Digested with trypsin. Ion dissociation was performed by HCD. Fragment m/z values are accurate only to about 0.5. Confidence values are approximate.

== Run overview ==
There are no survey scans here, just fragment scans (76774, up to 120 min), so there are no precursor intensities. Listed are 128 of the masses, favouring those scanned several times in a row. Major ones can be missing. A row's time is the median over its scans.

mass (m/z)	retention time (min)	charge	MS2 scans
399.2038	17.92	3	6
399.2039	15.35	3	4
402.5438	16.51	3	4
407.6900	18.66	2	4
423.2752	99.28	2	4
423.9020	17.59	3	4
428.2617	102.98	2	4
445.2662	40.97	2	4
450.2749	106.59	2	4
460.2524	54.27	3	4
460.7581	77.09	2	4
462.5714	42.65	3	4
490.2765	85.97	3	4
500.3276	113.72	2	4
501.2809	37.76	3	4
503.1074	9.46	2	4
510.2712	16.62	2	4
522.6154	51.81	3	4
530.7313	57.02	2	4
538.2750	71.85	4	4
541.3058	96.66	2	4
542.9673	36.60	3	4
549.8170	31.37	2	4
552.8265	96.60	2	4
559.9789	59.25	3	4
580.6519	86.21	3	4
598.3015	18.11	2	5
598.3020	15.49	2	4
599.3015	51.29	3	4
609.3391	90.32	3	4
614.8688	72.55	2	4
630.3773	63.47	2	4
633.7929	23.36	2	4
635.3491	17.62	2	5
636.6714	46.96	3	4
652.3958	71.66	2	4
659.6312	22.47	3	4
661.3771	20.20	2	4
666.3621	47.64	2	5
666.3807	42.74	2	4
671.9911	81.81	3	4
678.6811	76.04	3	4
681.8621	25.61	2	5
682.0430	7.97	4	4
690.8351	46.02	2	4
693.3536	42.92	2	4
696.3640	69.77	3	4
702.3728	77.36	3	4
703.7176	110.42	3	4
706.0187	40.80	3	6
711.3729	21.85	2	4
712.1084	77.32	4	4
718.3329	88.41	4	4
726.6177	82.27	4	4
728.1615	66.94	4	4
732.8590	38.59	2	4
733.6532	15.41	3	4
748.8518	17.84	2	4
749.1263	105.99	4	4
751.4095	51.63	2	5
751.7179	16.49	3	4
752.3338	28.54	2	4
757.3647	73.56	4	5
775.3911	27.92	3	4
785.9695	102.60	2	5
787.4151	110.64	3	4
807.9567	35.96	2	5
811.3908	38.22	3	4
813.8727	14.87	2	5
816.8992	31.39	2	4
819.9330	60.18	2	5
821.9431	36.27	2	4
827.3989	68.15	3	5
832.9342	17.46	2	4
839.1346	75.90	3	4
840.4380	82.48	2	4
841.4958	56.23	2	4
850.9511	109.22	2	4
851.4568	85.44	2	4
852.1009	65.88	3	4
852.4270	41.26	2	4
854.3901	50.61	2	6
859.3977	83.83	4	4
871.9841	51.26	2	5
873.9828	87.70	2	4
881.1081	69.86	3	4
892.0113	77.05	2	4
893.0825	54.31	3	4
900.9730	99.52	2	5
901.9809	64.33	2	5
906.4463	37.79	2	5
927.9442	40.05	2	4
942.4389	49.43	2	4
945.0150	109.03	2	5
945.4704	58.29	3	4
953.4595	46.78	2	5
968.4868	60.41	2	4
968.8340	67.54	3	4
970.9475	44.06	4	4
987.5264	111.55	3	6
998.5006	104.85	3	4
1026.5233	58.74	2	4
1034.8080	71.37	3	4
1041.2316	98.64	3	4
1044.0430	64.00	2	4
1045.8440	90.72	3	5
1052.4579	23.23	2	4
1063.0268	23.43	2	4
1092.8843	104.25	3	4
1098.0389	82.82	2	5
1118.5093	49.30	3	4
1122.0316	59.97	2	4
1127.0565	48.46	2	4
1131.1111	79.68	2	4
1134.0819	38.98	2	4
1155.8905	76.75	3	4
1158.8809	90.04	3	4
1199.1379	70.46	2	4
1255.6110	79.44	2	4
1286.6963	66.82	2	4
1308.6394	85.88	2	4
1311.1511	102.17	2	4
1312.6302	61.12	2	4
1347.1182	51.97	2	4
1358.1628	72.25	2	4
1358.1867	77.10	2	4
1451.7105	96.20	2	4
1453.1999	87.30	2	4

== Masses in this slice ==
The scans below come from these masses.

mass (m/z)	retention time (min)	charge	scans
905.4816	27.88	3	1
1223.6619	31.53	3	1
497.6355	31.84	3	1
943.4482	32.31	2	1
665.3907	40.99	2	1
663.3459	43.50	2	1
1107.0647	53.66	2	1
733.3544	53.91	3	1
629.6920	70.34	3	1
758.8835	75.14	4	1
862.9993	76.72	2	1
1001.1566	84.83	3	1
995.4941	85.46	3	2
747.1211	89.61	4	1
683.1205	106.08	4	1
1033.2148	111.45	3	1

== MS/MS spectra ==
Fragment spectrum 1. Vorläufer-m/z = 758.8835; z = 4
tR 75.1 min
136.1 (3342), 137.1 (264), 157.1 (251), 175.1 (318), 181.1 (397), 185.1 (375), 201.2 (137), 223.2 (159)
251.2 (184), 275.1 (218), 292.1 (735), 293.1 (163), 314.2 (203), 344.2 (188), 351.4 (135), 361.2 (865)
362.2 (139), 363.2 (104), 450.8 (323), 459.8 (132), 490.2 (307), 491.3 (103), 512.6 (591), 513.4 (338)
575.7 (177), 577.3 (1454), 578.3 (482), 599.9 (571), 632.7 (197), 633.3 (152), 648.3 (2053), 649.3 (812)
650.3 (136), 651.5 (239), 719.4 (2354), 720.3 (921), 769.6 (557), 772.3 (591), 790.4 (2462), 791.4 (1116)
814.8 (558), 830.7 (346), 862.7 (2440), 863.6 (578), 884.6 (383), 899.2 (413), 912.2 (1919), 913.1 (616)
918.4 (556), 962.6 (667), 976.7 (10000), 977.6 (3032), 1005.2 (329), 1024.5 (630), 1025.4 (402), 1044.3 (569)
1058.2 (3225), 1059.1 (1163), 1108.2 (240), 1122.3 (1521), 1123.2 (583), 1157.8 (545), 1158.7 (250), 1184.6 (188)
Best match: LAELGGERLLDRVDADVEYQAAASEWR (99%)
Interpreted peaks:
136.1 (3342) [immonium Y], 137.1 (264) [?], 157.1 (251) [?], 175.1 (318) [y1], 181.1 (397) [y2 2+], 185.1 (375) [b2], 201.2 (137) [?], 223.2 (159) [?]
251.2 (184) [?], 275.1 (218) [?], 292.1 (735) [?], 293.1 (163) [?], 314.2 (203) [b3], 344.2 (188) [?], 351.4 (135) [?], 361.2 (865) [y2]
362.2 (139) [y2 iso1], 363.2 (104) [?], 450.8 (323) [?], 459.8 (132) [?], 490.2 (307) [y3], 491.3 (103) [y3 iso1], 512.6 (591) [?], 513.4 (338) [?]
575.7 (177) [?], 577.3 (1454) [y4], 578.3 (482) [y4 iso1], 599.9 (571) [?], 632.7 (197) [?], 633.3 (152) [?], 648.3 (2053) [y5], 649.3 (812) [y5 iso1]
650.3 (136) [?], 651.5 (239) [?], 719.4 (2354) [y6], 720.3 (921) [y6 iso1], 769.6 (557) [b14 2+], 772.3 (591) [y7-H2O], 790.4 (2462) [y7], 791.4 (1116) [y7 iso1]
814.8 (558) [?], 830.7 (346) [?], 862.7 (2440) [b16 2+], 863.6 (578) [?], 884.6 (383) [?], 899.2 (413) [?], 912.2 (1919) [b17 2+], 913.1 (616) [?]
918.4 (556) [y8], 962.6 (667) [?], 976.7 (10000) [b18 2+], 977.6 (3032) [?], 1005.2 (329) [?], 1024.5 (630) [?], 1025.4 (402) [?], 1044.3 (569) [?]
1058.2 (3225) [b19 2+], 1059.1 (1163) [?], 1108.2 (240) [?], 1122.3 (1521) [b20 2+], 1123.2 (583) [?], 1157.8 (545) [b21 2+], 1158.7 (250) [?], 1184.6 (188) [?]

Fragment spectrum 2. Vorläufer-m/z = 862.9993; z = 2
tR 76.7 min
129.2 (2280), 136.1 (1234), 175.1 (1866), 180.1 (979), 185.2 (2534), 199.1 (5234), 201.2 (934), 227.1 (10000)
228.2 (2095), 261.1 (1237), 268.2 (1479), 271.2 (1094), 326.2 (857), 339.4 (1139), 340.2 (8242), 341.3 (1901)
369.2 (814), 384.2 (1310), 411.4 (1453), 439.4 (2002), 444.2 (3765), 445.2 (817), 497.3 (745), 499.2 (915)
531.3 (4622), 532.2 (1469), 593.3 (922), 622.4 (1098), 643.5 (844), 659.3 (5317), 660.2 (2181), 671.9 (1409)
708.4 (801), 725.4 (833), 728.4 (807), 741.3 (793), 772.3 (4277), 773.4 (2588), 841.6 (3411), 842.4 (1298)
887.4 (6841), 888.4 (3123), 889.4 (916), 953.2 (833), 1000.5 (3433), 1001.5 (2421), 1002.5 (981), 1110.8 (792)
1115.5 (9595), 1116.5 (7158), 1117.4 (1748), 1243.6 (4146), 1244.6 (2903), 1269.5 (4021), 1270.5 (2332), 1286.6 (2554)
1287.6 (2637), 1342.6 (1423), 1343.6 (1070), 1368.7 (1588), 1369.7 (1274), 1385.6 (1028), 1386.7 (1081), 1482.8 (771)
Best match: LLLVK(carb)DIDIQSPTAR (70%); or LLIVK(carb)DIDIQSPTAR (20%)
Interpreted peaks (best match):
129.2 (2280) [?], 136.1 (1234) [?], 175.1 (1866) [y1], 180.1 (979) [?], 185.2 (2534) [?], 199.1 (5234) [a2], 201.2 (934) [?], 227.1 (10000) [b2]
228.2 (2095) [?], 261.1 (1237) [?], 268.2 (1479) [?], 271.2 (1094) [?], 326.2 (857) [?], 339.4 (1139) [?], 340.2 (8242) [b3], 341.3 (1901) [?]
369.2 (814) [?], 384.2 (1310) [?], 411.4 (1453) [?], 439.4 (2002) [b4], 444.2 (3765) [y4], 445.2 (817) [y4 iso1], 497.3 (745) [?], 499.2 (915) [?]
531.3 (4622) [y5], 532.2 (1469) [y5 iso1], 593.3 (922) [b5-NH3], 622.4 (1098) [?], 643.5 (844) [?], 659.3 (5317) [y6], 660.2 (2181) [y6 iso1], 671.9 (1409) [?]
708.4 (801) [b6-NH3], 725.4 (833) [b6], 728.4 (807) [?], 741.3 (793) [?], 772.3 (4277) [y7], 773.4 (2588) [y7 iso1], 841.6 (3411) [?], 842.4 (1298) [?]
887.4 (6841) [y8], 888.4 (3123) [y8 iso1], 889.4 (916) [?], 953.2 (833) [?], 1000.5 (3433) [y9], 1001.5 (2421) [y9 iso1], 1002.5 (981) [?], 1110.8 (792) [?]
1115.5 (9595) [y10], 1116.5 (7158) [y10 iso1], 1117.4 (1748) [?], 1243.6 (4146) [?], 1244.6 (2903) [?], 1269.5 (4021) [?], 1270.5 (2332) [?], 1286.6 (2554) [y11]
1287.6 (2637) [?], 1342.6 (1423) [?], 1343.6 (1070) [?], 1368.7 (1588) [y12-NH3], 1369.7 (1274) [y12-NH3 iso1], 1385.6 (1028) [y12], 1386.7 (1081) [y12 iso1], 1482.8 (771) [?]

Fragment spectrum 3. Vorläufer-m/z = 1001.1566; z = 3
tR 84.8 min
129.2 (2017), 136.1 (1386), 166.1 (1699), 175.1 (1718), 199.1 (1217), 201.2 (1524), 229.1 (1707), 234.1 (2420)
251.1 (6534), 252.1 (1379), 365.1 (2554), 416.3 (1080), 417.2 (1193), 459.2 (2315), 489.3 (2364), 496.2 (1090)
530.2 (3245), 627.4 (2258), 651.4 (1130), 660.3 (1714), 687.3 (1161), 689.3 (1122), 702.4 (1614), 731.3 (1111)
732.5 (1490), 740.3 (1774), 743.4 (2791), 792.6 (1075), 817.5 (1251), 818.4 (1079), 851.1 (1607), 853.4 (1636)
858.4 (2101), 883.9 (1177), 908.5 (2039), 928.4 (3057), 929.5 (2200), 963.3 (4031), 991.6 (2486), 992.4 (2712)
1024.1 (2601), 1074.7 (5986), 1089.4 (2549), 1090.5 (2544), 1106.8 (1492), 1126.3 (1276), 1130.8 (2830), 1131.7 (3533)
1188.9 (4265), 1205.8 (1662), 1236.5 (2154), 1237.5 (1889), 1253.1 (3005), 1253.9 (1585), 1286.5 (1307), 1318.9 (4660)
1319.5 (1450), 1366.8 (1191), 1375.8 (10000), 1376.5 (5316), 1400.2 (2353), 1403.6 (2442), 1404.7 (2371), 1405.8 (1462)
Best match: LHNMEDLFGEVM(ox)VPTEEVVEIRGGQR at M+1 (40%)
Interpreted peaks:
129.2 (2017) [?], 136.1 (1386) [?], 166.1 (1699) [?], 175.1 (1718) [y1], 199.1 (1217) [?], 201.2 (1524) [?], 229.1 (1707) [?], 234.1 (2420) [?]
251.1 (6534) [b2], 252.1 (1379) [?], 365.1 (2554) [b3], 416.3 (1080) [?], 417.2 (1193) [y4], 459.2 (2315) [?], 489.3 (2364) [?], 496.2 (1090) [b4]
530.2 (3245) [?], 627.4 (2258) [?], 651.4 (1130) [?], 660.3 (1714) [?], 687.3 (1161) [?], 689.3 (1122) [?], 702.4 (1614) [?], 731.3 (1111) [?]
732.5 (1490) [?], 740.3 (1774) [b6], 743.4 (2791) [?], 792.6 (1075) [?], 817.5 (1251) [?], 818.4 (1079) [?], 851.1 (1607) [?], 853.4 (1636) [b7]
858.4 (2101) [y15 2+], 883.9 (1177) [?], 908.5 (2039) [?], 928.4 (3057) [?], 929.5 (2200) [?], 963.3 (4031) [y25 3+], 991.6 (2486) [?], 992.4 (2712) [?]
1024.1 (2601) [?], 1074.7 (5986) [y19 2+], 1089.4 (2549) [?], 1090.5 (2544) [?], 1106.8 (1492) [?], 1126.3 (1276) [?], 1130.8 (2830) [?], 1131.7 (3533) [?]
1188.9 (4265) [y21 2+], 1205.8 (1662) [b21-H2O 2+], 1236.5 (2154) [?], 1237.5 (1889) [?], 1253.1 (3005) [y22 2+], 1253.9 (1585) [?], 1286.5 (1307) [?], 1318.9 (4660) [y23 2+]
1319.5 (1450) [?], 1366.8 (1191) [y24-H2O 2+], 1375.8 (10000) [y24 2+], 1376.5 (5316) [?], 1400.2 (2353) [?], 1403.6 (2442) [?], 1404.7 (2371) [?], 1405.8 (1462) [?]

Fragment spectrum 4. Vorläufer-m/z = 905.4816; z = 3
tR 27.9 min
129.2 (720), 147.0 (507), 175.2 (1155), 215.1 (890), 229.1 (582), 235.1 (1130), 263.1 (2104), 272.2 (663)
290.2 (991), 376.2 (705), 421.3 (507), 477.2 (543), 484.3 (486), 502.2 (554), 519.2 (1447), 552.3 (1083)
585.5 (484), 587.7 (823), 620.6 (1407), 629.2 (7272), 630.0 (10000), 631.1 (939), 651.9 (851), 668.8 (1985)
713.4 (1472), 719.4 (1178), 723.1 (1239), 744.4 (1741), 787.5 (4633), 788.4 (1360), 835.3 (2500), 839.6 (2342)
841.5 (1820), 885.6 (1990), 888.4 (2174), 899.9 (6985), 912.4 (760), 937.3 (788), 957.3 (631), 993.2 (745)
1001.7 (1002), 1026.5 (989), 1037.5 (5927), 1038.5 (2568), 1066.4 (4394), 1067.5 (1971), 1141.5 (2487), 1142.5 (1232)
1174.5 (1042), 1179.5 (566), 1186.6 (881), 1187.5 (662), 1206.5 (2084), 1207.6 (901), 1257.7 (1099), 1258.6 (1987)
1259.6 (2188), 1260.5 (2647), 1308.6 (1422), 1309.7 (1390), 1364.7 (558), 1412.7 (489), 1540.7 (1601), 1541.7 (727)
Best match: RNMINVALNN(deam)GTLQHPVKGVHTGSR (90%)
Interpreted peaks:
129.2 (720) [a1], 147.0 (507) [?], 175.2 (1155) [y1], 215.1 (890) [?], 229.1 (582) [?], 235.1 (1130) [?], 263.1 (2104) [?], 272.2 (663) [?]
290.2 (991) [?], 376.2 (705) [?], 421.3 (507) [y8 2+], 477.2 (543) [?], 484.3 (486) [?], 502.2 (554) [?], 519.2 (1447) [y10 2+ or y15-H2O 3+], 552.3 (1083) [?]
585.5 (484) [?], 587.7 (823) [y11 2+], 620.6 (1407) [?], 629.2 (7272) [b5], 630.0 (10000) [?], 631.1 (939) [?], 651.9 (851) [y12 2+], 668.8 (1985) [?]
713.4 (1472) [y7], 719.4 (1178) [?], 723.1 (1239) [?], 744.4 (1741) [?], 787.5 (4633) [y15 2+], 788.4 (1360) [?], 835.3 (2500) [?], 839.6 (2342) [b15 2+]
841.5 (1820) [y8], 885.6 (1990) [?], 888.4 (2174) [b16 2+], 899.9 (6985) [?], 912.4 (760) [b8], 937.3 (788) [b17 2+], 957.3 (631) [?], 993.2 (745) [?]
1001.7 (1002) [b18 2+], 1026.5 (989) [b9], 1037.5 (5927) [y10], 1038.5 (2568) [y10 iso1], 1066.4 (4394) [?], 1067.5 (1971) [?], 1141.5 (2487) [b10], 1142.5 (1232) [b10 iso1]
1174.5 (1042) [y11], 1179.5 (566) [?], 1186.6 (881) [?], 1187.5 (662) [?], 1206.5 (2084) [?], 1207.6 (901) [?], 1257.7 (1099) [?], 1258.6 (1987) [?]
1259.6 (2188) [?], 1260.5 (2647) [?], 1308.6 (1422) [?], 1309.7 (1390) [?], 1364.7 (558) [?], 1412.7 (489) [b13], 1540.7 (1601) [b14], 1541.7 (727) [b14 iso1]

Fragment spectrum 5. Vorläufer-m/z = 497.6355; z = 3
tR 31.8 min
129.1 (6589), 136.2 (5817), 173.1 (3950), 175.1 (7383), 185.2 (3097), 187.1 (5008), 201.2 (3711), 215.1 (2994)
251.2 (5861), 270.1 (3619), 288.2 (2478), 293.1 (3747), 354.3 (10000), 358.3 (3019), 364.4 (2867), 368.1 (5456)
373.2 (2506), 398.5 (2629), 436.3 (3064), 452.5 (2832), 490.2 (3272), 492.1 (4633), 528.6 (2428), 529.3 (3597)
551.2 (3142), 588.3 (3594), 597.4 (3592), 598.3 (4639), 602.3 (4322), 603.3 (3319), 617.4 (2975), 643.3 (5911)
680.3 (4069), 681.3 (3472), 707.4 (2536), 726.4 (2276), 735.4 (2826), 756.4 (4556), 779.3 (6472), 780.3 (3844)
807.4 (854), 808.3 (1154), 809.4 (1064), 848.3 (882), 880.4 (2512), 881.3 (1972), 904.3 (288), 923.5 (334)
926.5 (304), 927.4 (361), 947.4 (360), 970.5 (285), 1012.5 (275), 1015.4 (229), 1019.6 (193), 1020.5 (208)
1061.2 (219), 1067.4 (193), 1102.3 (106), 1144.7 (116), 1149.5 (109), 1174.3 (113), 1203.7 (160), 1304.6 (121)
Best match: SLRQLHLNQLIR (99%)
Interpreted peaks:
129.1 (6589) [?], 136.2 (5817) [?], 173.1 (3950) [a2], 175.1 (7383) [y1], 185.2 (3097) [?], 187.1 (5008) [?], 201.2 (3711) [b2 or y3 2+], 215.1 (2994) [?]
251.2 (5861) [?], 270.1 (3619) [y2-H2O], 288.2 (2478) [y2], 293.1 (3747) [?], 354.3 (10000) [?], 358.3 (3019) [?], 364.4 (2867) [b9 3+], 368.1 (5456) [b6 2+]
373.2 (2506) [?], 398.5 (2629) [?], 436.3 (3064) [?], 452.5 (2832) [?], 490.2 (3272) [?], 492.1 (4633) [?], 528.6 (2428) [?], 529.3 (3597) [y4]
551.2 (3142) [?], 588.3 (3594) [?], 597.4 (3592) [?], 598.3 (4639) [b5], 602.3 (4322) [b10 2+], 603.3 (3319) [?], 617.4 (2975) [?], 643.3 (5911) [y5]
680.3 (4069) [?], 681.3 (3472) [?], 707.4 (2536) [a6], 726.4 (2276) [?], 735.4 (2826) [b6], 756.4 (4556) [y6], 779.3 (6472) [?], 780.3 (3844) [?]
807.4 (854) [?], 808.3 (1154) [?], 809.4 (1064) [?], 848.3 (882) [b7], 880.4 (2512) [?], 881.3 (1972) [?], 904.3 (288) [?], 923.5 (334) [?]
926.5 (304) [?], 927.4 (361) [?], 947.4 (360) [?], 970.5 (285) [?], 1012.5 (275) [?], 1015.4 (229) [?], 1019.6 (193) [?], 1020.5 (208) [?]
1061.2 (219) [?], 1067.4 (193) [?], 1102.3 (106) [?], 1144.7 (116) [?], 1149.5 (109) [?], 1174.3 (113) [?], 1203.7 (160) [b10], 1304.6 (121) [?]

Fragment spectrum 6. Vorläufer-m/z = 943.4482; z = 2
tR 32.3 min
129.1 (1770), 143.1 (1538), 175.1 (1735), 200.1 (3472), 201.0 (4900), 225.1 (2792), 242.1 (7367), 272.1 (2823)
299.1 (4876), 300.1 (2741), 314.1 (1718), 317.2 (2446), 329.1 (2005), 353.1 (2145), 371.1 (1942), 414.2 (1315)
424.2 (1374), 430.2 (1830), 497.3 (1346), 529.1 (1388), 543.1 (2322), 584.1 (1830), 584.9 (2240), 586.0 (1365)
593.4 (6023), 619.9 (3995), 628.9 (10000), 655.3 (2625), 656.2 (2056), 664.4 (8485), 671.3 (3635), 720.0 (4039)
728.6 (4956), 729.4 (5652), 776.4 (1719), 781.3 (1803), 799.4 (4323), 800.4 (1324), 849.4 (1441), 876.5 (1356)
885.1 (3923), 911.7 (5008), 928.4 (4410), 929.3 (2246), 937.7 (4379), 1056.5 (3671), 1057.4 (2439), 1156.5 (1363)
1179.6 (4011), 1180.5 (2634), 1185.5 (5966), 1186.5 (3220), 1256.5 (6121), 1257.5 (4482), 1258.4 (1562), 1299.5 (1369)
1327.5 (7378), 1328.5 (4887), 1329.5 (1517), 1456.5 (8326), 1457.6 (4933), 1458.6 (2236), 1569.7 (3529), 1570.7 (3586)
Best match: ERQEQQEQEAAELQAV (99%)
Interpreted peaks:
129.1 (1770) [?], 143.1 (1538) [?], 175.1 (1735) [?], 200.1 (3472) [?], 201.0 (4900) [?], 225.1 (2792) [?], 242.1 (7367) [?], 272.1 (2823) [?]
299.1 (4876) [y3-H2O], 300.1 (2741) [?], 314.1 (1718) [?], 317.2 (2446) [y3], 329.1 (2005) [?], 353.1 (2145) [?], 371.1 (1942) [?], 414.2 (1315) [b3]
424.2 (1374) [?], 430.2 (1830) [y4], 497.3 (1346) [?], 529.1 (1388) [?], 543.1 (2322) [b4], 584.1 (1830) [?], 584.9 (2240) [?], 586.0 (1365) [?]
593.4 (6023) [b9 2+], 619.9 (3995) [?], 628.9 (10000) [b10 2+], 655.3 (2625) [?], 656.2 (2056) [?], 664.4 (8485) [b11 2+], 671.3 (3635) [b5], 720.0 (4039) [?]
728.6 (4956) [?], 729.4 (5652) [?], 776.4 (1719) [?], 781.3 (1803) [b6-H2O], 799.4 (4323) [b6], 800.4 (1324) [b6 iso1], 849.4 (1441) [b14 2+], 876.5 (1356) [?]
885.1 (3923) [b15 2+], 911.7 (5008) [?], 928.4 (4410) [b7], 929.3 (2246) [b7 iso1], 937.7 (4379) [?], 1056.5 (3671) [b8], 1057.4 (2439) [b8 iso1], 1156.5 (1363) [?]
1179.6 (4011) [?], 1180.5 (2634) [?], 1185.5 (5966) [b9], 1186.5 (3220) [b9 iso1], 1256.5 (6121) [b10], 1257.5 (4482) [b10 iso1], 1258.4 (1562) [?], 1299.5 (1369) [a11]
1327.5 (7378) [b11], 1328.5 (4887) [b11 iso1], 1329.5 (1517) [?], 1456.5 (8326) [b12], 1457.6 (4933) [b12 iso1], 1458.6 (2236) [?], 1569.7 (3529) [b13], 1570.7 (3586) [b13 iso1]

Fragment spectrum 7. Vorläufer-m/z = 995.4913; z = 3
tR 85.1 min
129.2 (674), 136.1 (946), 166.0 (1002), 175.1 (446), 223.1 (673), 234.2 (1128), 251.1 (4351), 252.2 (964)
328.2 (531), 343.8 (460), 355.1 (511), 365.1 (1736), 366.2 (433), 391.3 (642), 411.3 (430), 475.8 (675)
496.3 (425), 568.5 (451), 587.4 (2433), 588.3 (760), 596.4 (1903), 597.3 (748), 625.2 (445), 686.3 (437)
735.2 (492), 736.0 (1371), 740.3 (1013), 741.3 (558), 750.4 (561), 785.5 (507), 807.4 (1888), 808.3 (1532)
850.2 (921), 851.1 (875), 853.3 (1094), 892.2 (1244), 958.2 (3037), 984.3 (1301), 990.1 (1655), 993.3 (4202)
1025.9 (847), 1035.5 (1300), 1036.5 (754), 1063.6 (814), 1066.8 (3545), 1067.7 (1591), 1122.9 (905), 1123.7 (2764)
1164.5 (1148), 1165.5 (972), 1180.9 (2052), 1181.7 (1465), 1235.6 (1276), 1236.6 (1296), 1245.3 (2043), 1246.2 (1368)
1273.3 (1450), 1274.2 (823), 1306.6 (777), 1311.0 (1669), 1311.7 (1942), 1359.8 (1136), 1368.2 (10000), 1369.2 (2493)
Best match: LHNMEDLFGEVMVPTEEVVEIRGGQR (90%)
Interpreted peaks:
129.2 (674) [?], 136.1 (946) [?], 166.0 (1002) [?], 175.1 (446) [y1], 223.1 (673) [a2], 234.2 (1128) [?], 251.1 (4351) [b2], 252.2 (964) [?]
328.2 (531) [?], 343.8 (460) [y6 2+], 355.1 (511) [?], 365.1 (1736) [b3], 366.2 (433) [b3 iso1], 391.3 (642) [?], 411.3 (430) [?], 475.8 (675) [?]
496.3 (425) [b4], 568.5 (451) [?], 587.4 (2433) [?], 588.3 (760) [?], 596.4 (1903) [?], 597.3 (748) [?], 625.2 (445) [b5], 686.3 (437) [y6]
735.2 (492) [y13 2+], 736.0 (1371) [?], 740.3 (1013) [b6], 741.3 (558) [b6 iso1], 750.4 (561) [?], 785.5 (507) [?], 807.4 (1888) [?], 808.3 (1532) [?]
850.2 (921) [?], 851.1 (875) [?], 853.3 (1094) [b7], 892.2 (1244) [?], 958.2 (3037) [y25 3+], 984.3 (1301) [?], 990.1 (1655) [?], 993.3 (4202) [y18 2+]
1025.9 (847) [?], 1035.5 (1300) [?], 1036.5 (754) [?], 1063.6 (814) [?], 1066.8 (3545) [y19 2+], 1067.7 (1591) [?], 1122.9 (905) [?], 1123.7 (2764) [?]
1164.5 (1148) [?], 1165.5 (972) [?], 1180.9 (2052) [y21 2+], 1181.7 (1465) [?], 1235.6 (1276) [?], 1236.6 (1296) [?], 1245.3 (2043) [y22 2+], 1246.2 (1368) [?]
1273.3 (1450) [?], 1274.2 (823) [?], 1306.6 (777) [?], 1311.0 (1669) [y23 2+], 1311.7 (1942) [?], 1359.8 (1136) [?], 1368.2 (10000) [?], 1369.2 (2493) [?]

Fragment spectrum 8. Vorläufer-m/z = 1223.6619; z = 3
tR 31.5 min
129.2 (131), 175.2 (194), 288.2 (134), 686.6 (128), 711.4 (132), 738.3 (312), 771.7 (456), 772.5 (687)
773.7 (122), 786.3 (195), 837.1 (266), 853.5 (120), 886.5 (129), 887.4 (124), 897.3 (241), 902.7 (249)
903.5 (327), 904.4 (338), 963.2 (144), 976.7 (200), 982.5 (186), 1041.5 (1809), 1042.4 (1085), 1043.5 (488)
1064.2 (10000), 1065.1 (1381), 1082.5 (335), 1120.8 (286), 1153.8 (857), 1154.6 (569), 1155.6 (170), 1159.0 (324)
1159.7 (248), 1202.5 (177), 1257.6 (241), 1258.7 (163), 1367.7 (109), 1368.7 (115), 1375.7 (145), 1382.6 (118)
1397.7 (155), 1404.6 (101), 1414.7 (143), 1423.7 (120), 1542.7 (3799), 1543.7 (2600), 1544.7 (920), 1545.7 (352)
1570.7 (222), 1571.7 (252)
Best match: unassigned

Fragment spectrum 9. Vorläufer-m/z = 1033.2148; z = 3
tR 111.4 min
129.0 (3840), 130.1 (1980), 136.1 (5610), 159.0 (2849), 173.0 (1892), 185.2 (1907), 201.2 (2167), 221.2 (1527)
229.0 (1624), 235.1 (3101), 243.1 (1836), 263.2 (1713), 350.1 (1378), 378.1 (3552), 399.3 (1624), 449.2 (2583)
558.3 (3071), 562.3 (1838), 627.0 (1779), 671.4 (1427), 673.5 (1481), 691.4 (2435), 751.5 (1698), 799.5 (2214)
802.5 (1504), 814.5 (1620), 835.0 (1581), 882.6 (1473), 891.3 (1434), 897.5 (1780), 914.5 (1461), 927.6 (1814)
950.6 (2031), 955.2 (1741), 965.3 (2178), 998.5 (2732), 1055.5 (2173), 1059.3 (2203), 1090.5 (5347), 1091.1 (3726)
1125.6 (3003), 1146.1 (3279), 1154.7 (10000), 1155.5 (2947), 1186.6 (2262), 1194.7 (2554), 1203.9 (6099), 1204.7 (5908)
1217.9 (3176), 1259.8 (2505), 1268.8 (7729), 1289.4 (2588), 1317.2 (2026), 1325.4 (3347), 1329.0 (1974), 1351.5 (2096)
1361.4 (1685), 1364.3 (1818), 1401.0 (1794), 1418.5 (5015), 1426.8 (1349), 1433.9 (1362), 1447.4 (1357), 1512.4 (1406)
Best match: VYDALEVQNGN(deam)ERLVLEVQQQLGGGIVR (60%); or VYDALEVQN(deam)GNERLVLEVQQQLGGGIVR (25%); or VYDALEVQNGNERLVLEVQ(deam)QQLGGGIVR (5%)
Interpreted peaks (best match):
129.0 (3840) [?], 130.1 (1980) [?], 136.1 (5610) [immonium Y], 159.0 (2849) [?], 173.0 (1892) [?], 185.2 (1907) [?], 201.2 (2167) [?], 221.2 (1527) [?]
229.0 (1624) [?], 235.1 (3101) [a2], 243.1 (1836) [?], 263.2 (1713) [b2], 350.1 (1378) [a3], 378.1 (3552) [b3], 399.3 (1624) [?], 449.2 (2583) [b4]
558.3 (3071) [y6], 562.3 (1838) [b5], 627.0 (1779) [?], 671.4 (1427) [y7], 673.5 (1481) [b6-H2O], 691.4 (2435) [b6], 751.5 (1698) [?], 799.5 (2214) [y8]
802.5 (1504) [?], 814.5 (1620) [?], 835.0 (1581) [?], 882.6 (1473) [?], 891.3 (1434) [?], 897.5 (1780) [?], 914.5 (1461) [?], 927.6 (1814) [y9]
950.6 (2031) [?], 955.2 (1741) [?], 965.3 (2178) [?], 998.5 (2732) [?], 1055.5 (2173) [y10], 1059.3 (2203) [?], 1090.5 (5347) [y20 2+], 1091.1 (3726) [?]
1125.6 (3003) [?], 1146.1 (3279) [?], 1154.7 (10000) [y11], 1155.5 (2947) [y11 iso1], 1186.6 (2262) [b11-H2O], 1194.7 (2554) [?], 1203.9 (6099) [y22 2+], 1204.7 (5908) [?]
1217.9 (3176) [?], 1259.8 (2505) [y23-H2O 2+], 1268.8 (7729) [y23 2+], 1289.4 (2588) [?], 1317.2 (2026) [?], 1325.4 (3347) [y24 2+], 1329.0 (1974) [?], 1351.5 (2096) [?]
1361.4 (1685) [?], 1364.3 (1818) [?], 1401.0 (1794) [?], 1418.5 (5015) [y26 2+], 1426.8 (1349) [?], 1433.9 (1362) [?], 1447.4 (1357) [?], 1512.4 (1406) [?]

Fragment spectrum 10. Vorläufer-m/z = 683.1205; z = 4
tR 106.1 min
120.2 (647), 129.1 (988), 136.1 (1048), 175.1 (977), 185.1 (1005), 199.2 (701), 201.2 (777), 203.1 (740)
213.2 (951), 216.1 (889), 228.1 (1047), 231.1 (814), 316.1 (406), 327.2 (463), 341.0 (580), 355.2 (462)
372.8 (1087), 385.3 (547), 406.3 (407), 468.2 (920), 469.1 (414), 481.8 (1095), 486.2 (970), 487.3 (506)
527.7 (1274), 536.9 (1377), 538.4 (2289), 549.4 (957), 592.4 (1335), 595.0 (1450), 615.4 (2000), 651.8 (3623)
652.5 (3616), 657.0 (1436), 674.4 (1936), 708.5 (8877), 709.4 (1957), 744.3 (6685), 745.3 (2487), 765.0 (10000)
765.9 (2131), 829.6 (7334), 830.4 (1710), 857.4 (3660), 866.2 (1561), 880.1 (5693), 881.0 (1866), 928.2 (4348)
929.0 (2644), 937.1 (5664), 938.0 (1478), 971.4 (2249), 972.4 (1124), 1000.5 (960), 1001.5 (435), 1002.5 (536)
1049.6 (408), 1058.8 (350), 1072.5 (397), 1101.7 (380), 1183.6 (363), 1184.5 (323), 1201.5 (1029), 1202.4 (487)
Best match: no reliable match

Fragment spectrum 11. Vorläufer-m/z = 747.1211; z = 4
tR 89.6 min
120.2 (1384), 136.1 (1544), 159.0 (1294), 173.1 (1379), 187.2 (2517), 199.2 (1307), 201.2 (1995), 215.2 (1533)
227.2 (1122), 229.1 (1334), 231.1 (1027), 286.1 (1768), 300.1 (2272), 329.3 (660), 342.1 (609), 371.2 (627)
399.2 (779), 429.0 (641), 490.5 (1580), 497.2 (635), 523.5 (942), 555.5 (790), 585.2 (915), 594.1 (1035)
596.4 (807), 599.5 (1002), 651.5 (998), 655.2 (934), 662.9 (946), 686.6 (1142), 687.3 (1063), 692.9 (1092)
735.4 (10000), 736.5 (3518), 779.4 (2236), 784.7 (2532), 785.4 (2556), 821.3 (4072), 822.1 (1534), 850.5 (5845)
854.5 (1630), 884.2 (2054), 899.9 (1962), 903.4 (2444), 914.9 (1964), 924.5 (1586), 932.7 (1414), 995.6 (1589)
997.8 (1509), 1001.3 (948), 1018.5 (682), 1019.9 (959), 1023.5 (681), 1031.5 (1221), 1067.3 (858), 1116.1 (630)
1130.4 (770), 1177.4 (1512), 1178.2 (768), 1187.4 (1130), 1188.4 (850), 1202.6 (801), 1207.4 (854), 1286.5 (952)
Best match: LHN(deam)MEDLFGEVMVPTEEVVEIRGGQR (85%)
Interpreted peaks:
120.2 (1384) [immonium F], 136.1 (1544) [?], 159.0 (1294) [?], 173.1 (1379) [?], 187.2 (2517) [?], 199.2 (1307) [?], 201.2 (1995) [?], 215.2 (1533) [?]
227.2 (1122) [?], 229.1 (1334) [?], 231.1 (1027) [?], 286.1 (1768) [y2-NH3], 300.1 (2272) [?], 329.3 (660) [?], 342.1 (609) [y3-H2O], 371.2 (627) [b6 2+]
399.2 (779) [y4-H2O], 429.0 (641) [?], 490.5 (1580) [?], 497.2 (635) [b4], 523.5 (942) [?], 555.5 (790) [?], 585.2 (915) [?], 594.1 (1035) [?]
596.4 (807) [?], 599.5 (1002) [?], 651.5 (998) [?], 655.2 (934) [?], 662.9 (946) [?], 686.6 (1142) [y6], 687.3 (1063) [?], 692.9 (1092) [?]
735.4 (10000) [y13 2+], 736.5 (3518) [?], 779.4 (2236) [?], 784.7 (2532) [?], 785.4 (2556) [y14 2+], 821.3 (4072) [?], 822.1 (1534) [?], 850.5 (5845) [y15 2+]
854.5 (1630) [b7], 884.2 (2054) [?], 899.9 (1962) [y16 2+], 903.4 (2444) [?], 914.9 (1964) [?], 924.5 (1586) [?], 932.7 (1414) [?], 995.6 (1589) [y9-H2O]
997.8 (1509) [?], 1001.3 (948) [b8], 1018.5 (682) [?], 1019.9 (959) [?], 1023.5 (681) [?], 1031.5 (1221) [?], 1067.3 (858) [?], 1116.1 (630) [?]
1130.4 (770) [?], 1177.4 (1512) [?], 1178.2 (768) [?], 1187.4 (1130) [b10], 1188.4 (850) [b10 iso1], 1202.6 (801) [?], 1207.4 (854) [b21 2+], 1286.5 (952) [b11]

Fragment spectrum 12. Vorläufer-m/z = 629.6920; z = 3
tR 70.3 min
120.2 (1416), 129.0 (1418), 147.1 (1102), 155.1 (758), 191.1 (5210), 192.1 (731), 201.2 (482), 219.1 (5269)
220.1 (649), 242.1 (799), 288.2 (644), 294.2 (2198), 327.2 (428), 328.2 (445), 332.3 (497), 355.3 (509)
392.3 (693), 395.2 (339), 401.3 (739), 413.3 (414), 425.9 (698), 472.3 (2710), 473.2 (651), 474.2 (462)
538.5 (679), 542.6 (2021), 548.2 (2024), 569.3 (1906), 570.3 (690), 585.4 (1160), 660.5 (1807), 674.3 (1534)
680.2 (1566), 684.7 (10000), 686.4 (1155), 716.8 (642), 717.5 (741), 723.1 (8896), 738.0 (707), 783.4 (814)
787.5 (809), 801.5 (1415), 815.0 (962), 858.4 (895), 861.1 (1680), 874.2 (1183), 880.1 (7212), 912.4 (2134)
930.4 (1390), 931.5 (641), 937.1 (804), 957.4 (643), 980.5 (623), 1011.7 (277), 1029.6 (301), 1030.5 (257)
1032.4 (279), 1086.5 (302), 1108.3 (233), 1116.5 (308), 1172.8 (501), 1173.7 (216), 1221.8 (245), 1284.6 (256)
Best match: KVFVAEPSVEDTIAILR (99%)
Interpreted peaks:
120.2 (1416) [immonium F], 129.0 (1418) [?], 147.1 (1102) [?], 155.1 (758) [?], 191.1 (5210) [?], 192.1 (731) [?], 201.2 (482) [y3 2+], 219.1 (5269) [?]
220.1 (649) [?], 242.1 (799) [?], 288.2 (644) [y2], 294.2 (2198) [?], 327.2 (428) [?], 328.2 (445) [?], 332.3 (497) [?], 355.3 (509) [?]
392.3 (693) [?], 395.2 (339) [?], 401.3 (739) [y3], 413.3 (414) [?], 425.9 (698) [?], 472.3 (2710) [y4], 473.2 (651) [y4 iso1], 474.2 (462) [?]
538.5 (679) [?], 542.6 (2021) [?], 548.2 (2024) [?], 569.3 (1906) [?], 570.3 (690) [?], 585.4 (1160) [y5], 660.5 (1807) [?], 674.3 (1534) [b6]
680.2 (1566) [?], 684.7 (10000) [?], 686.4 (1155) [y6], 716.8 (642) [?], 717.5 (741) [?], 723.1 (8896) [?], 738.0 (707) [?], 783.4 (814) [y7-H2O]
787.5 (809) [?], 801.5 (1415) [y7], 815.0 (962) [?], 858.4 (895) [b8], 861.1 (1680) [?], 874.2 (1183) [?], 880.1 (7212) [y16 2+], 912.4 (2134) [y8-H2O]
930.4 (1390) [y8], 931.5 (641) [y8 iso1], 937.1 (804) [?], 957.4 (643) [b9], 980.5 (623) [?], 1011.7 (277) [?], 1029.6 (301) [y9], 1030.5 (257) [?]
1032.4 (279) [?], 1086.5 (302) [b10], 1108.3 (233) [?], 1116.5 (308) [y10], 1172.8 (501) [?], 1173.7 (216) [?], 1221.8 (245) [?], 1284.6 (256) [b12-H2O]

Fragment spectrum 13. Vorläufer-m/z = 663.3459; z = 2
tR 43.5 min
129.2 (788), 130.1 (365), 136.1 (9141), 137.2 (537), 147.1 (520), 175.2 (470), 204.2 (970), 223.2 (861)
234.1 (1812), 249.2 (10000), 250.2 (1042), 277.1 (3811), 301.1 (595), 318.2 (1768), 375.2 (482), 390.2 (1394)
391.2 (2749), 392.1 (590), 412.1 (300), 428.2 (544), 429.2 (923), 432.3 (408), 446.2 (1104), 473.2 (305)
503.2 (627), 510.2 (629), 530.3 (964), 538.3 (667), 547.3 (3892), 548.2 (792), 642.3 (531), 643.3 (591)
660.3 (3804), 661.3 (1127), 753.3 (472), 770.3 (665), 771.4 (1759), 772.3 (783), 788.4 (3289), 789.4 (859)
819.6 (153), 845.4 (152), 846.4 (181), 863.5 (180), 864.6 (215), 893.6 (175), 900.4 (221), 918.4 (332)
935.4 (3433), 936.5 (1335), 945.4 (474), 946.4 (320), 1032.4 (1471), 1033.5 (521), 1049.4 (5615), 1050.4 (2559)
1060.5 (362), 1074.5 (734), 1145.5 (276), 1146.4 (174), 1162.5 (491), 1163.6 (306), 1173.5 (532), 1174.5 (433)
Best match: YLNFQLTQNGK (99%)
Interpreted peaks:
129.2 (788) [y1-H2O], 130.1 (365) [?], 136.1 (9141) [?], 137.2 (537) [?], 147.1 (520) [y1], 175.2 (470) [?], 204.2 (970) [y2], 223.2 (861) [?]
234.1 (1812) [?], 249.2 (10000) [a2], 250.2 (1042) [?], 277.1 (3811) [b2], 301.1 (595) [y3-NH3], 318.2 (1768) [y3], 375.2 (482) [?], 390.2 (1394) [?]
391.2 (2749) [b3], 392.1 (590) [b3 iso1], 412.1 (300) [?], 428.2 (544) [y4-H2O], 429.2 (923) [y4-NH3], 432.3 (408) [?], 446.2 (1104) [y4], 473.2 (305) [?]
503.2 (627) [?], 510.2 (629) [a4], 530.3 (964) [y5-NH3], 538.3 (667) [b4], 547.3 (3892) [y5], 548.2 (792) [y5 iso1], 642.3 (531) [y6-H2O], 643.3 (591) [y6-NH3]
660.3 (3804) [y6], 661.3 (1127) [y6 iso1], 753.3 (472) [?], 770.3 (665) [y7-H2O], 771.4 (1759) [y7-NH3], 772.3 (783) [y7-NH3 iso1], 788.4 (3289) [y7], 789.4 (859) [y7 iso1]
819.6 (153) [?], 845.4 (152) [?], 846.4 (181) [?], 863.5 (180) [?], 864.6 (215) [?], 893.6 (175) [?], 900.4 (221) [?], 918.4 (332) [y8-NH3]
935.4 (3433) [y8], 936.5 (1335) [y8 iso1], 945.4 (474) [?], 946.4 (320) [?], 1032.4 (1471) [y9-NH3], 1033.5 (521) [y9-NH3 iso1], 1049.4 (5615) [y9], 1050.4 (2559) [y9 iso1]
1060.5 (362) [?], 1074.5 (734) [?], 1145.5 (276) [?], 1146.4 (174) [?], 1162.5 (491) [?], 1163.6 (306) [?], 1173.5 (532) [?], 1174.5 (433) [?]

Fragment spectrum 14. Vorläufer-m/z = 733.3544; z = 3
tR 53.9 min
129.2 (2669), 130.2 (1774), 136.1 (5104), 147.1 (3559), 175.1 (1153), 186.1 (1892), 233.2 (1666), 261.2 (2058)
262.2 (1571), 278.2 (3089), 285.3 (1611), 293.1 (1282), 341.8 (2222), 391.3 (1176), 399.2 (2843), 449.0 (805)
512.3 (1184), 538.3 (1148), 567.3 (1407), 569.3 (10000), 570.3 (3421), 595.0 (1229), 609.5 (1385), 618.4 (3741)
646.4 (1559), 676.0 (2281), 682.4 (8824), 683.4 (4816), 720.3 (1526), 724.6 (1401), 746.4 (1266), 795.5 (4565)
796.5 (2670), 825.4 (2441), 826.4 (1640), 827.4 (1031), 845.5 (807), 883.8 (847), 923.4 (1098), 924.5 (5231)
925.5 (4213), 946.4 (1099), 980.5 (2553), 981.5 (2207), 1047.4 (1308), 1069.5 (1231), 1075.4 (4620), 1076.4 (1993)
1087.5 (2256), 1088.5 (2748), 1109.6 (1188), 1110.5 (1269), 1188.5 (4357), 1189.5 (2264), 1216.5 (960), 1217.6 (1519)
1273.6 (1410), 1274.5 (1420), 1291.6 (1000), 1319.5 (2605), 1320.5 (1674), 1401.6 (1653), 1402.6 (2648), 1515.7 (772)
Best match: LNDGGLLLSYNGSSYTTYMK at M+1 (85%)
Interpreted peaks:
129.2 (2669) [y1-H2O], 130.2 (1774) [?], 136.1 (5104) [immonium Y], 147.1 (3559) [y1], 175.1 (1153) [?], 186.1 (1892) [?], 233.2 (1666) [?], 261.2 (2058) [y2-NH3]
262.2 (1571) [?], 278.2 (3089) [y2], 285.3 (1611) [?], 293.1 (1282) [?], 341.8 (2222) [?], 391.3 (1176) [?], 399.2 (2843) [?], 449.0 (805) [?]
512.3 (1184) [?], 538.3 (1148) [?], 567.3 (1407) [y10-H2O 2+], 569.3 (10000) [?], 570.3 (3421) [?], 595.0 (1229) [?], 609.5 (1385) [b12 2+], 618.4 (3741) [?]
646.4 (1559) [?], 676.0 (2281) [?], 682.4 (8824) [?], 683.4 (4816) [?], 720.3 (1526) [?], 724.6 (1401) [?], 746.4 (1266) [?], 795.5 (4565) [?]
796.5 (2670) [?], 825.4 (2441) [?], 826.4 (1640) [?], 827.4 (1031) [?], 845.5 (807) [?], 883.8 (847) [?], 923.4 (1098) [?], 924.5 (5231) [?]
925.5 (4213) [?], 946.4 (1099) [?], 980.5 (2553) [y8], 981.5 (2207) [?], 1047.4 (1308) [?], 1069.5 (1231) [?], 1075.4 (4620) [?], 1076.4 (1993) [?]
1087.5 (2256) [?], 1088.5 (2748) [?], 1109.6 (1188) [?], 1110.5 (1269) [?], 1188.5 (4357) [?], 1189.5 (2264) [?], 1216.5 (960) [?], 1217.6 (1519) [b12]
1273.6 (1410) [?], 1274.5 (1420) [?], 1291.6 (1000) [?], 1319.5 (2605) [?], 1320.5 (1674) [?], 1401.6 (1653) [y12], 1402.6 (2648) [?], 1515.7 (772) [?]

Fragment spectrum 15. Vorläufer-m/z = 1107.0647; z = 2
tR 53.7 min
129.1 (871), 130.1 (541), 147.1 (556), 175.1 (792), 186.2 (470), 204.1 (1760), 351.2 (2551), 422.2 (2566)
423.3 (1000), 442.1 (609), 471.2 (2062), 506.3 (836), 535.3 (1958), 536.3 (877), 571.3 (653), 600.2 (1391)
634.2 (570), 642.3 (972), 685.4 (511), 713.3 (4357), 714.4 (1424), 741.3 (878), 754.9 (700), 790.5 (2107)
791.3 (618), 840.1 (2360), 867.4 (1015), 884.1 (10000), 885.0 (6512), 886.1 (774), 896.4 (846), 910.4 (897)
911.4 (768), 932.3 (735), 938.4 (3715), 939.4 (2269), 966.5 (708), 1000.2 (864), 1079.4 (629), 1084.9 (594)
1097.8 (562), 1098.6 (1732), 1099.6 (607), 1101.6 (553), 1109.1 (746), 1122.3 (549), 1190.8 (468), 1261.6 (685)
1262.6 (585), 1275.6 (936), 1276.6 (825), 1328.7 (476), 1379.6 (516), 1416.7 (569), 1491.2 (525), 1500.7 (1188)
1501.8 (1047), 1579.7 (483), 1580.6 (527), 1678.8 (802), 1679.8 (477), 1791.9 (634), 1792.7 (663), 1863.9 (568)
Best match: RQAN(deam)ELPGAPSQEEAVIAFGK (75%); or RQ(deam)ANELPGAPSQEEAVIAFGK (25%)
Interpreted peaks (best match):
129.1 (871) [a1 or y1-H2O], 130.1 (541) [?], 147.1 (556) [y1], 175.1 (792) [?], 186.2 (470) [y2-H2O], 204.1 (1760) [y2], 351.2 (2551) [y3], 422.2 (2566) [y4]
423.3 (1000) [y4 iso1], 442.1 (609) [?], 471.2 (2062) [b4], 506.3 (836) [?], 535.3 (1958) [y5], 536.3 (877) [y5 iso1], 571.3 (653) [?], 600.2 (1391) [b5]
634.2 (570) [y6], 642.3 (972) [?], 685.4 (511) [a6], 713.3 (4357) [b6], 714.4 (1424) [b6 iso1], 741.3 (878) [?], 754.9 (700) [b14 2+], 790.5 (2107) [b15 2+]
791.3 (618) [?], 840.1 (2360) [b16 2+], 867.4 (1015) [b8], 884.1 (10000) [?], 885.0 (6512) [?], 886.1 (774) [?], 896.4 (846) [b17 2+], 910.4 (897) [a9]
911.4 (768) [?], 932.3 (735) [?], 938.4 (3715) [b9], 939.4 (2269) [b9 iso1], 966.5 (708) [?], 1000.2 (864) [?], 1079.4 (629) [?], 1084.9 (594) [?]
1097.8 (562) [?], 1098.6 (1732) [?], 1099.6 (607) [?], 1101.6 (553) [?], 1109.1 (746) [?], 1122.3 (549) [?], 1190.8 (468) [?], 1261.6 (685) [?]
1262.6 (585) [?], 1275.6 (936) [y12], 1276.6 (825) [y12 iso1], 1328.7 (476) [y13-H2O], 1379.6 (516) [b13], 1416.7 (569) [?], 1491.2 (525) [?], 1500.7 (1188) [y15]
1501.8 (1047) [y15 iso1], 1579.7 (483) [b15], 1580.6 (527) [b15 iso1], 1678.8 (802) [b16], 1679.8 (477) [b16 iso1], 1791.9 (634) [b17], 1792.7 (663) [b17 iso1], 1863.9 (568) [?]

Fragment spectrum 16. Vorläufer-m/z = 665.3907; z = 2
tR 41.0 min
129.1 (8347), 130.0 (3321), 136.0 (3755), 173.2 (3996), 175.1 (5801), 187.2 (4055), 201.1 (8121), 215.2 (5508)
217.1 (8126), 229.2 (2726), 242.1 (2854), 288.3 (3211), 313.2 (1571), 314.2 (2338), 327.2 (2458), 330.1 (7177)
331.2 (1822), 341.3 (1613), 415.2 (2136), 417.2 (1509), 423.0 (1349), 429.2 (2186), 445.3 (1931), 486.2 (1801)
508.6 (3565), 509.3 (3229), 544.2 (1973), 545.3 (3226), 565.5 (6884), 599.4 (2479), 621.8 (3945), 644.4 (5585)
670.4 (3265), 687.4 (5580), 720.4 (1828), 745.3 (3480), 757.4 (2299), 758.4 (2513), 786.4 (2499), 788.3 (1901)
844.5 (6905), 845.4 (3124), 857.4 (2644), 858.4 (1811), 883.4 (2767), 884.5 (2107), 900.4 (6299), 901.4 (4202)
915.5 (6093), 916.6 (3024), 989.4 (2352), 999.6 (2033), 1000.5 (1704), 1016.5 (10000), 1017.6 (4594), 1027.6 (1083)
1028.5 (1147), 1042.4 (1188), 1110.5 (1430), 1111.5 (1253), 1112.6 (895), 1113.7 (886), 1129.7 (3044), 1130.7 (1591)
Best match: AEITASLVKELR (99%)
Interpreted peaks:
129.1 (8347) [?], 130.0 (3321) [?], 136.0 (3755) [?], 173.2 (3996) [a2], 175.1 (5801) [y1], 187.2 (4055) [?], 201.1 (8121) [b2], 215.2 (5508) [?]
217.1 (8126) [?], 229.2 (2726) [?], 242.1 (2854) [?], 288.3 (3211) [y2], 313.2 (1571) [?], 314.2 (2338) [b3], 327.2 (2458) [?], 330.1 (7177) [?]
331.2 (1822) [?], 341.3 (1613) [?], 415.2 (2136) [b4], 417.2 (1509) [y3], 423.0 (1349) [y7 2+], 429.2 (2186) [?], 445.3 (1931) [?], 486.2 (1801) [b5]
508.6 (3565) [?], 509.3 (3229) [y9 2+], 544.2 (1973) [?], 545.3 (3226) [y4], 565.5 (6884) [y10 2+], 599.4 (2479) [?], 621.8 (3945) [?], 644.4 (5585) [y5]
670.4 (3265) [?], 687.4 (5580) [?], 720.4 (1828) [?], 745.3 (3480) [?], 757.4 (2299) [y6], 758.4 (2513) [?], 786.4 (2499) [?], 788.3 (1901) [?]
844.5 (6905) [y7], 845.4 (3124) [y7 iso1], 857.4 (2644) [?], 858.4 (1811) [?], 883.4 (2767) [?], 884.5 (2107) [?], 900.4 (6299) [?], 901.4 (4202) [?]
915.5 (6093) [y8], 916.6 (3024) [y8 iso1], 989.4 (2352) [?], 999.6 (2033) [?], 1000.5 (1704) [?], 1016.5 (10000) [y9], 1017.6 (4594) [y9 iso1], 1027.6 (1083) [?]
1028.5 (1147) [?], 1042.4 (1188) [b10], 1110.5 (1430) [?], 1111.5 (1253) [?], 1112.6 (895) [?], 1113.7 (886) [?], 1129.7 (3044) [y10], 1130.7 (1591) [y10 iso1]

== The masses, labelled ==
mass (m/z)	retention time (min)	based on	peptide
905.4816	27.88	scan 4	RNMINVALNN(deam)GTLQHPVKGVHTGSR
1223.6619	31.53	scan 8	unlabelled
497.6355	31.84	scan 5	SLRQLHLNQLIR
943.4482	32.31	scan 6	ERQEQQEQEAAELQAV
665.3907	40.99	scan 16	AEITASLVKELR
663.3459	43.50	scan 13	YLNFQLTQNGK
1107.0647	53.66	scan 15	RQAN(deam)ELPGAPSQEEAVIAFGK (site uncertain)
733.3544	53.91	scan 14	LNDGGLLLSYNGSSYTTYMK at M+1
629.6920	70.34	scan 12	KVFVAEPSVEDTIAILR
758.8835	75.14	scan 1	LAELGGERLLDRVDADVEYQAAASEWR
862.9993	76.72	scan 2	LLLVK(carb)DIDIQSPTAR (I or L uncertain)
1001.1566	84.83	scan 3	LHNMEDLFGEVM(ox)VPTEEVVEIRGGQR at M+1 (only a guess)
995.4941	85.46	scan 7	LHNMEDLFGEVMVPTEEVVEIRGGQR
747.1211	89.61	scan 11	LHN(deam)MEDLFGEVMVPTEEVVEIRGGQR
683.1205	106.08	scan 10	unlabelled
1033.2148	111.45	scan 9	VYDALEVQNGN(deam)ERLVLEVQQQLGGGIVR (site uncertain)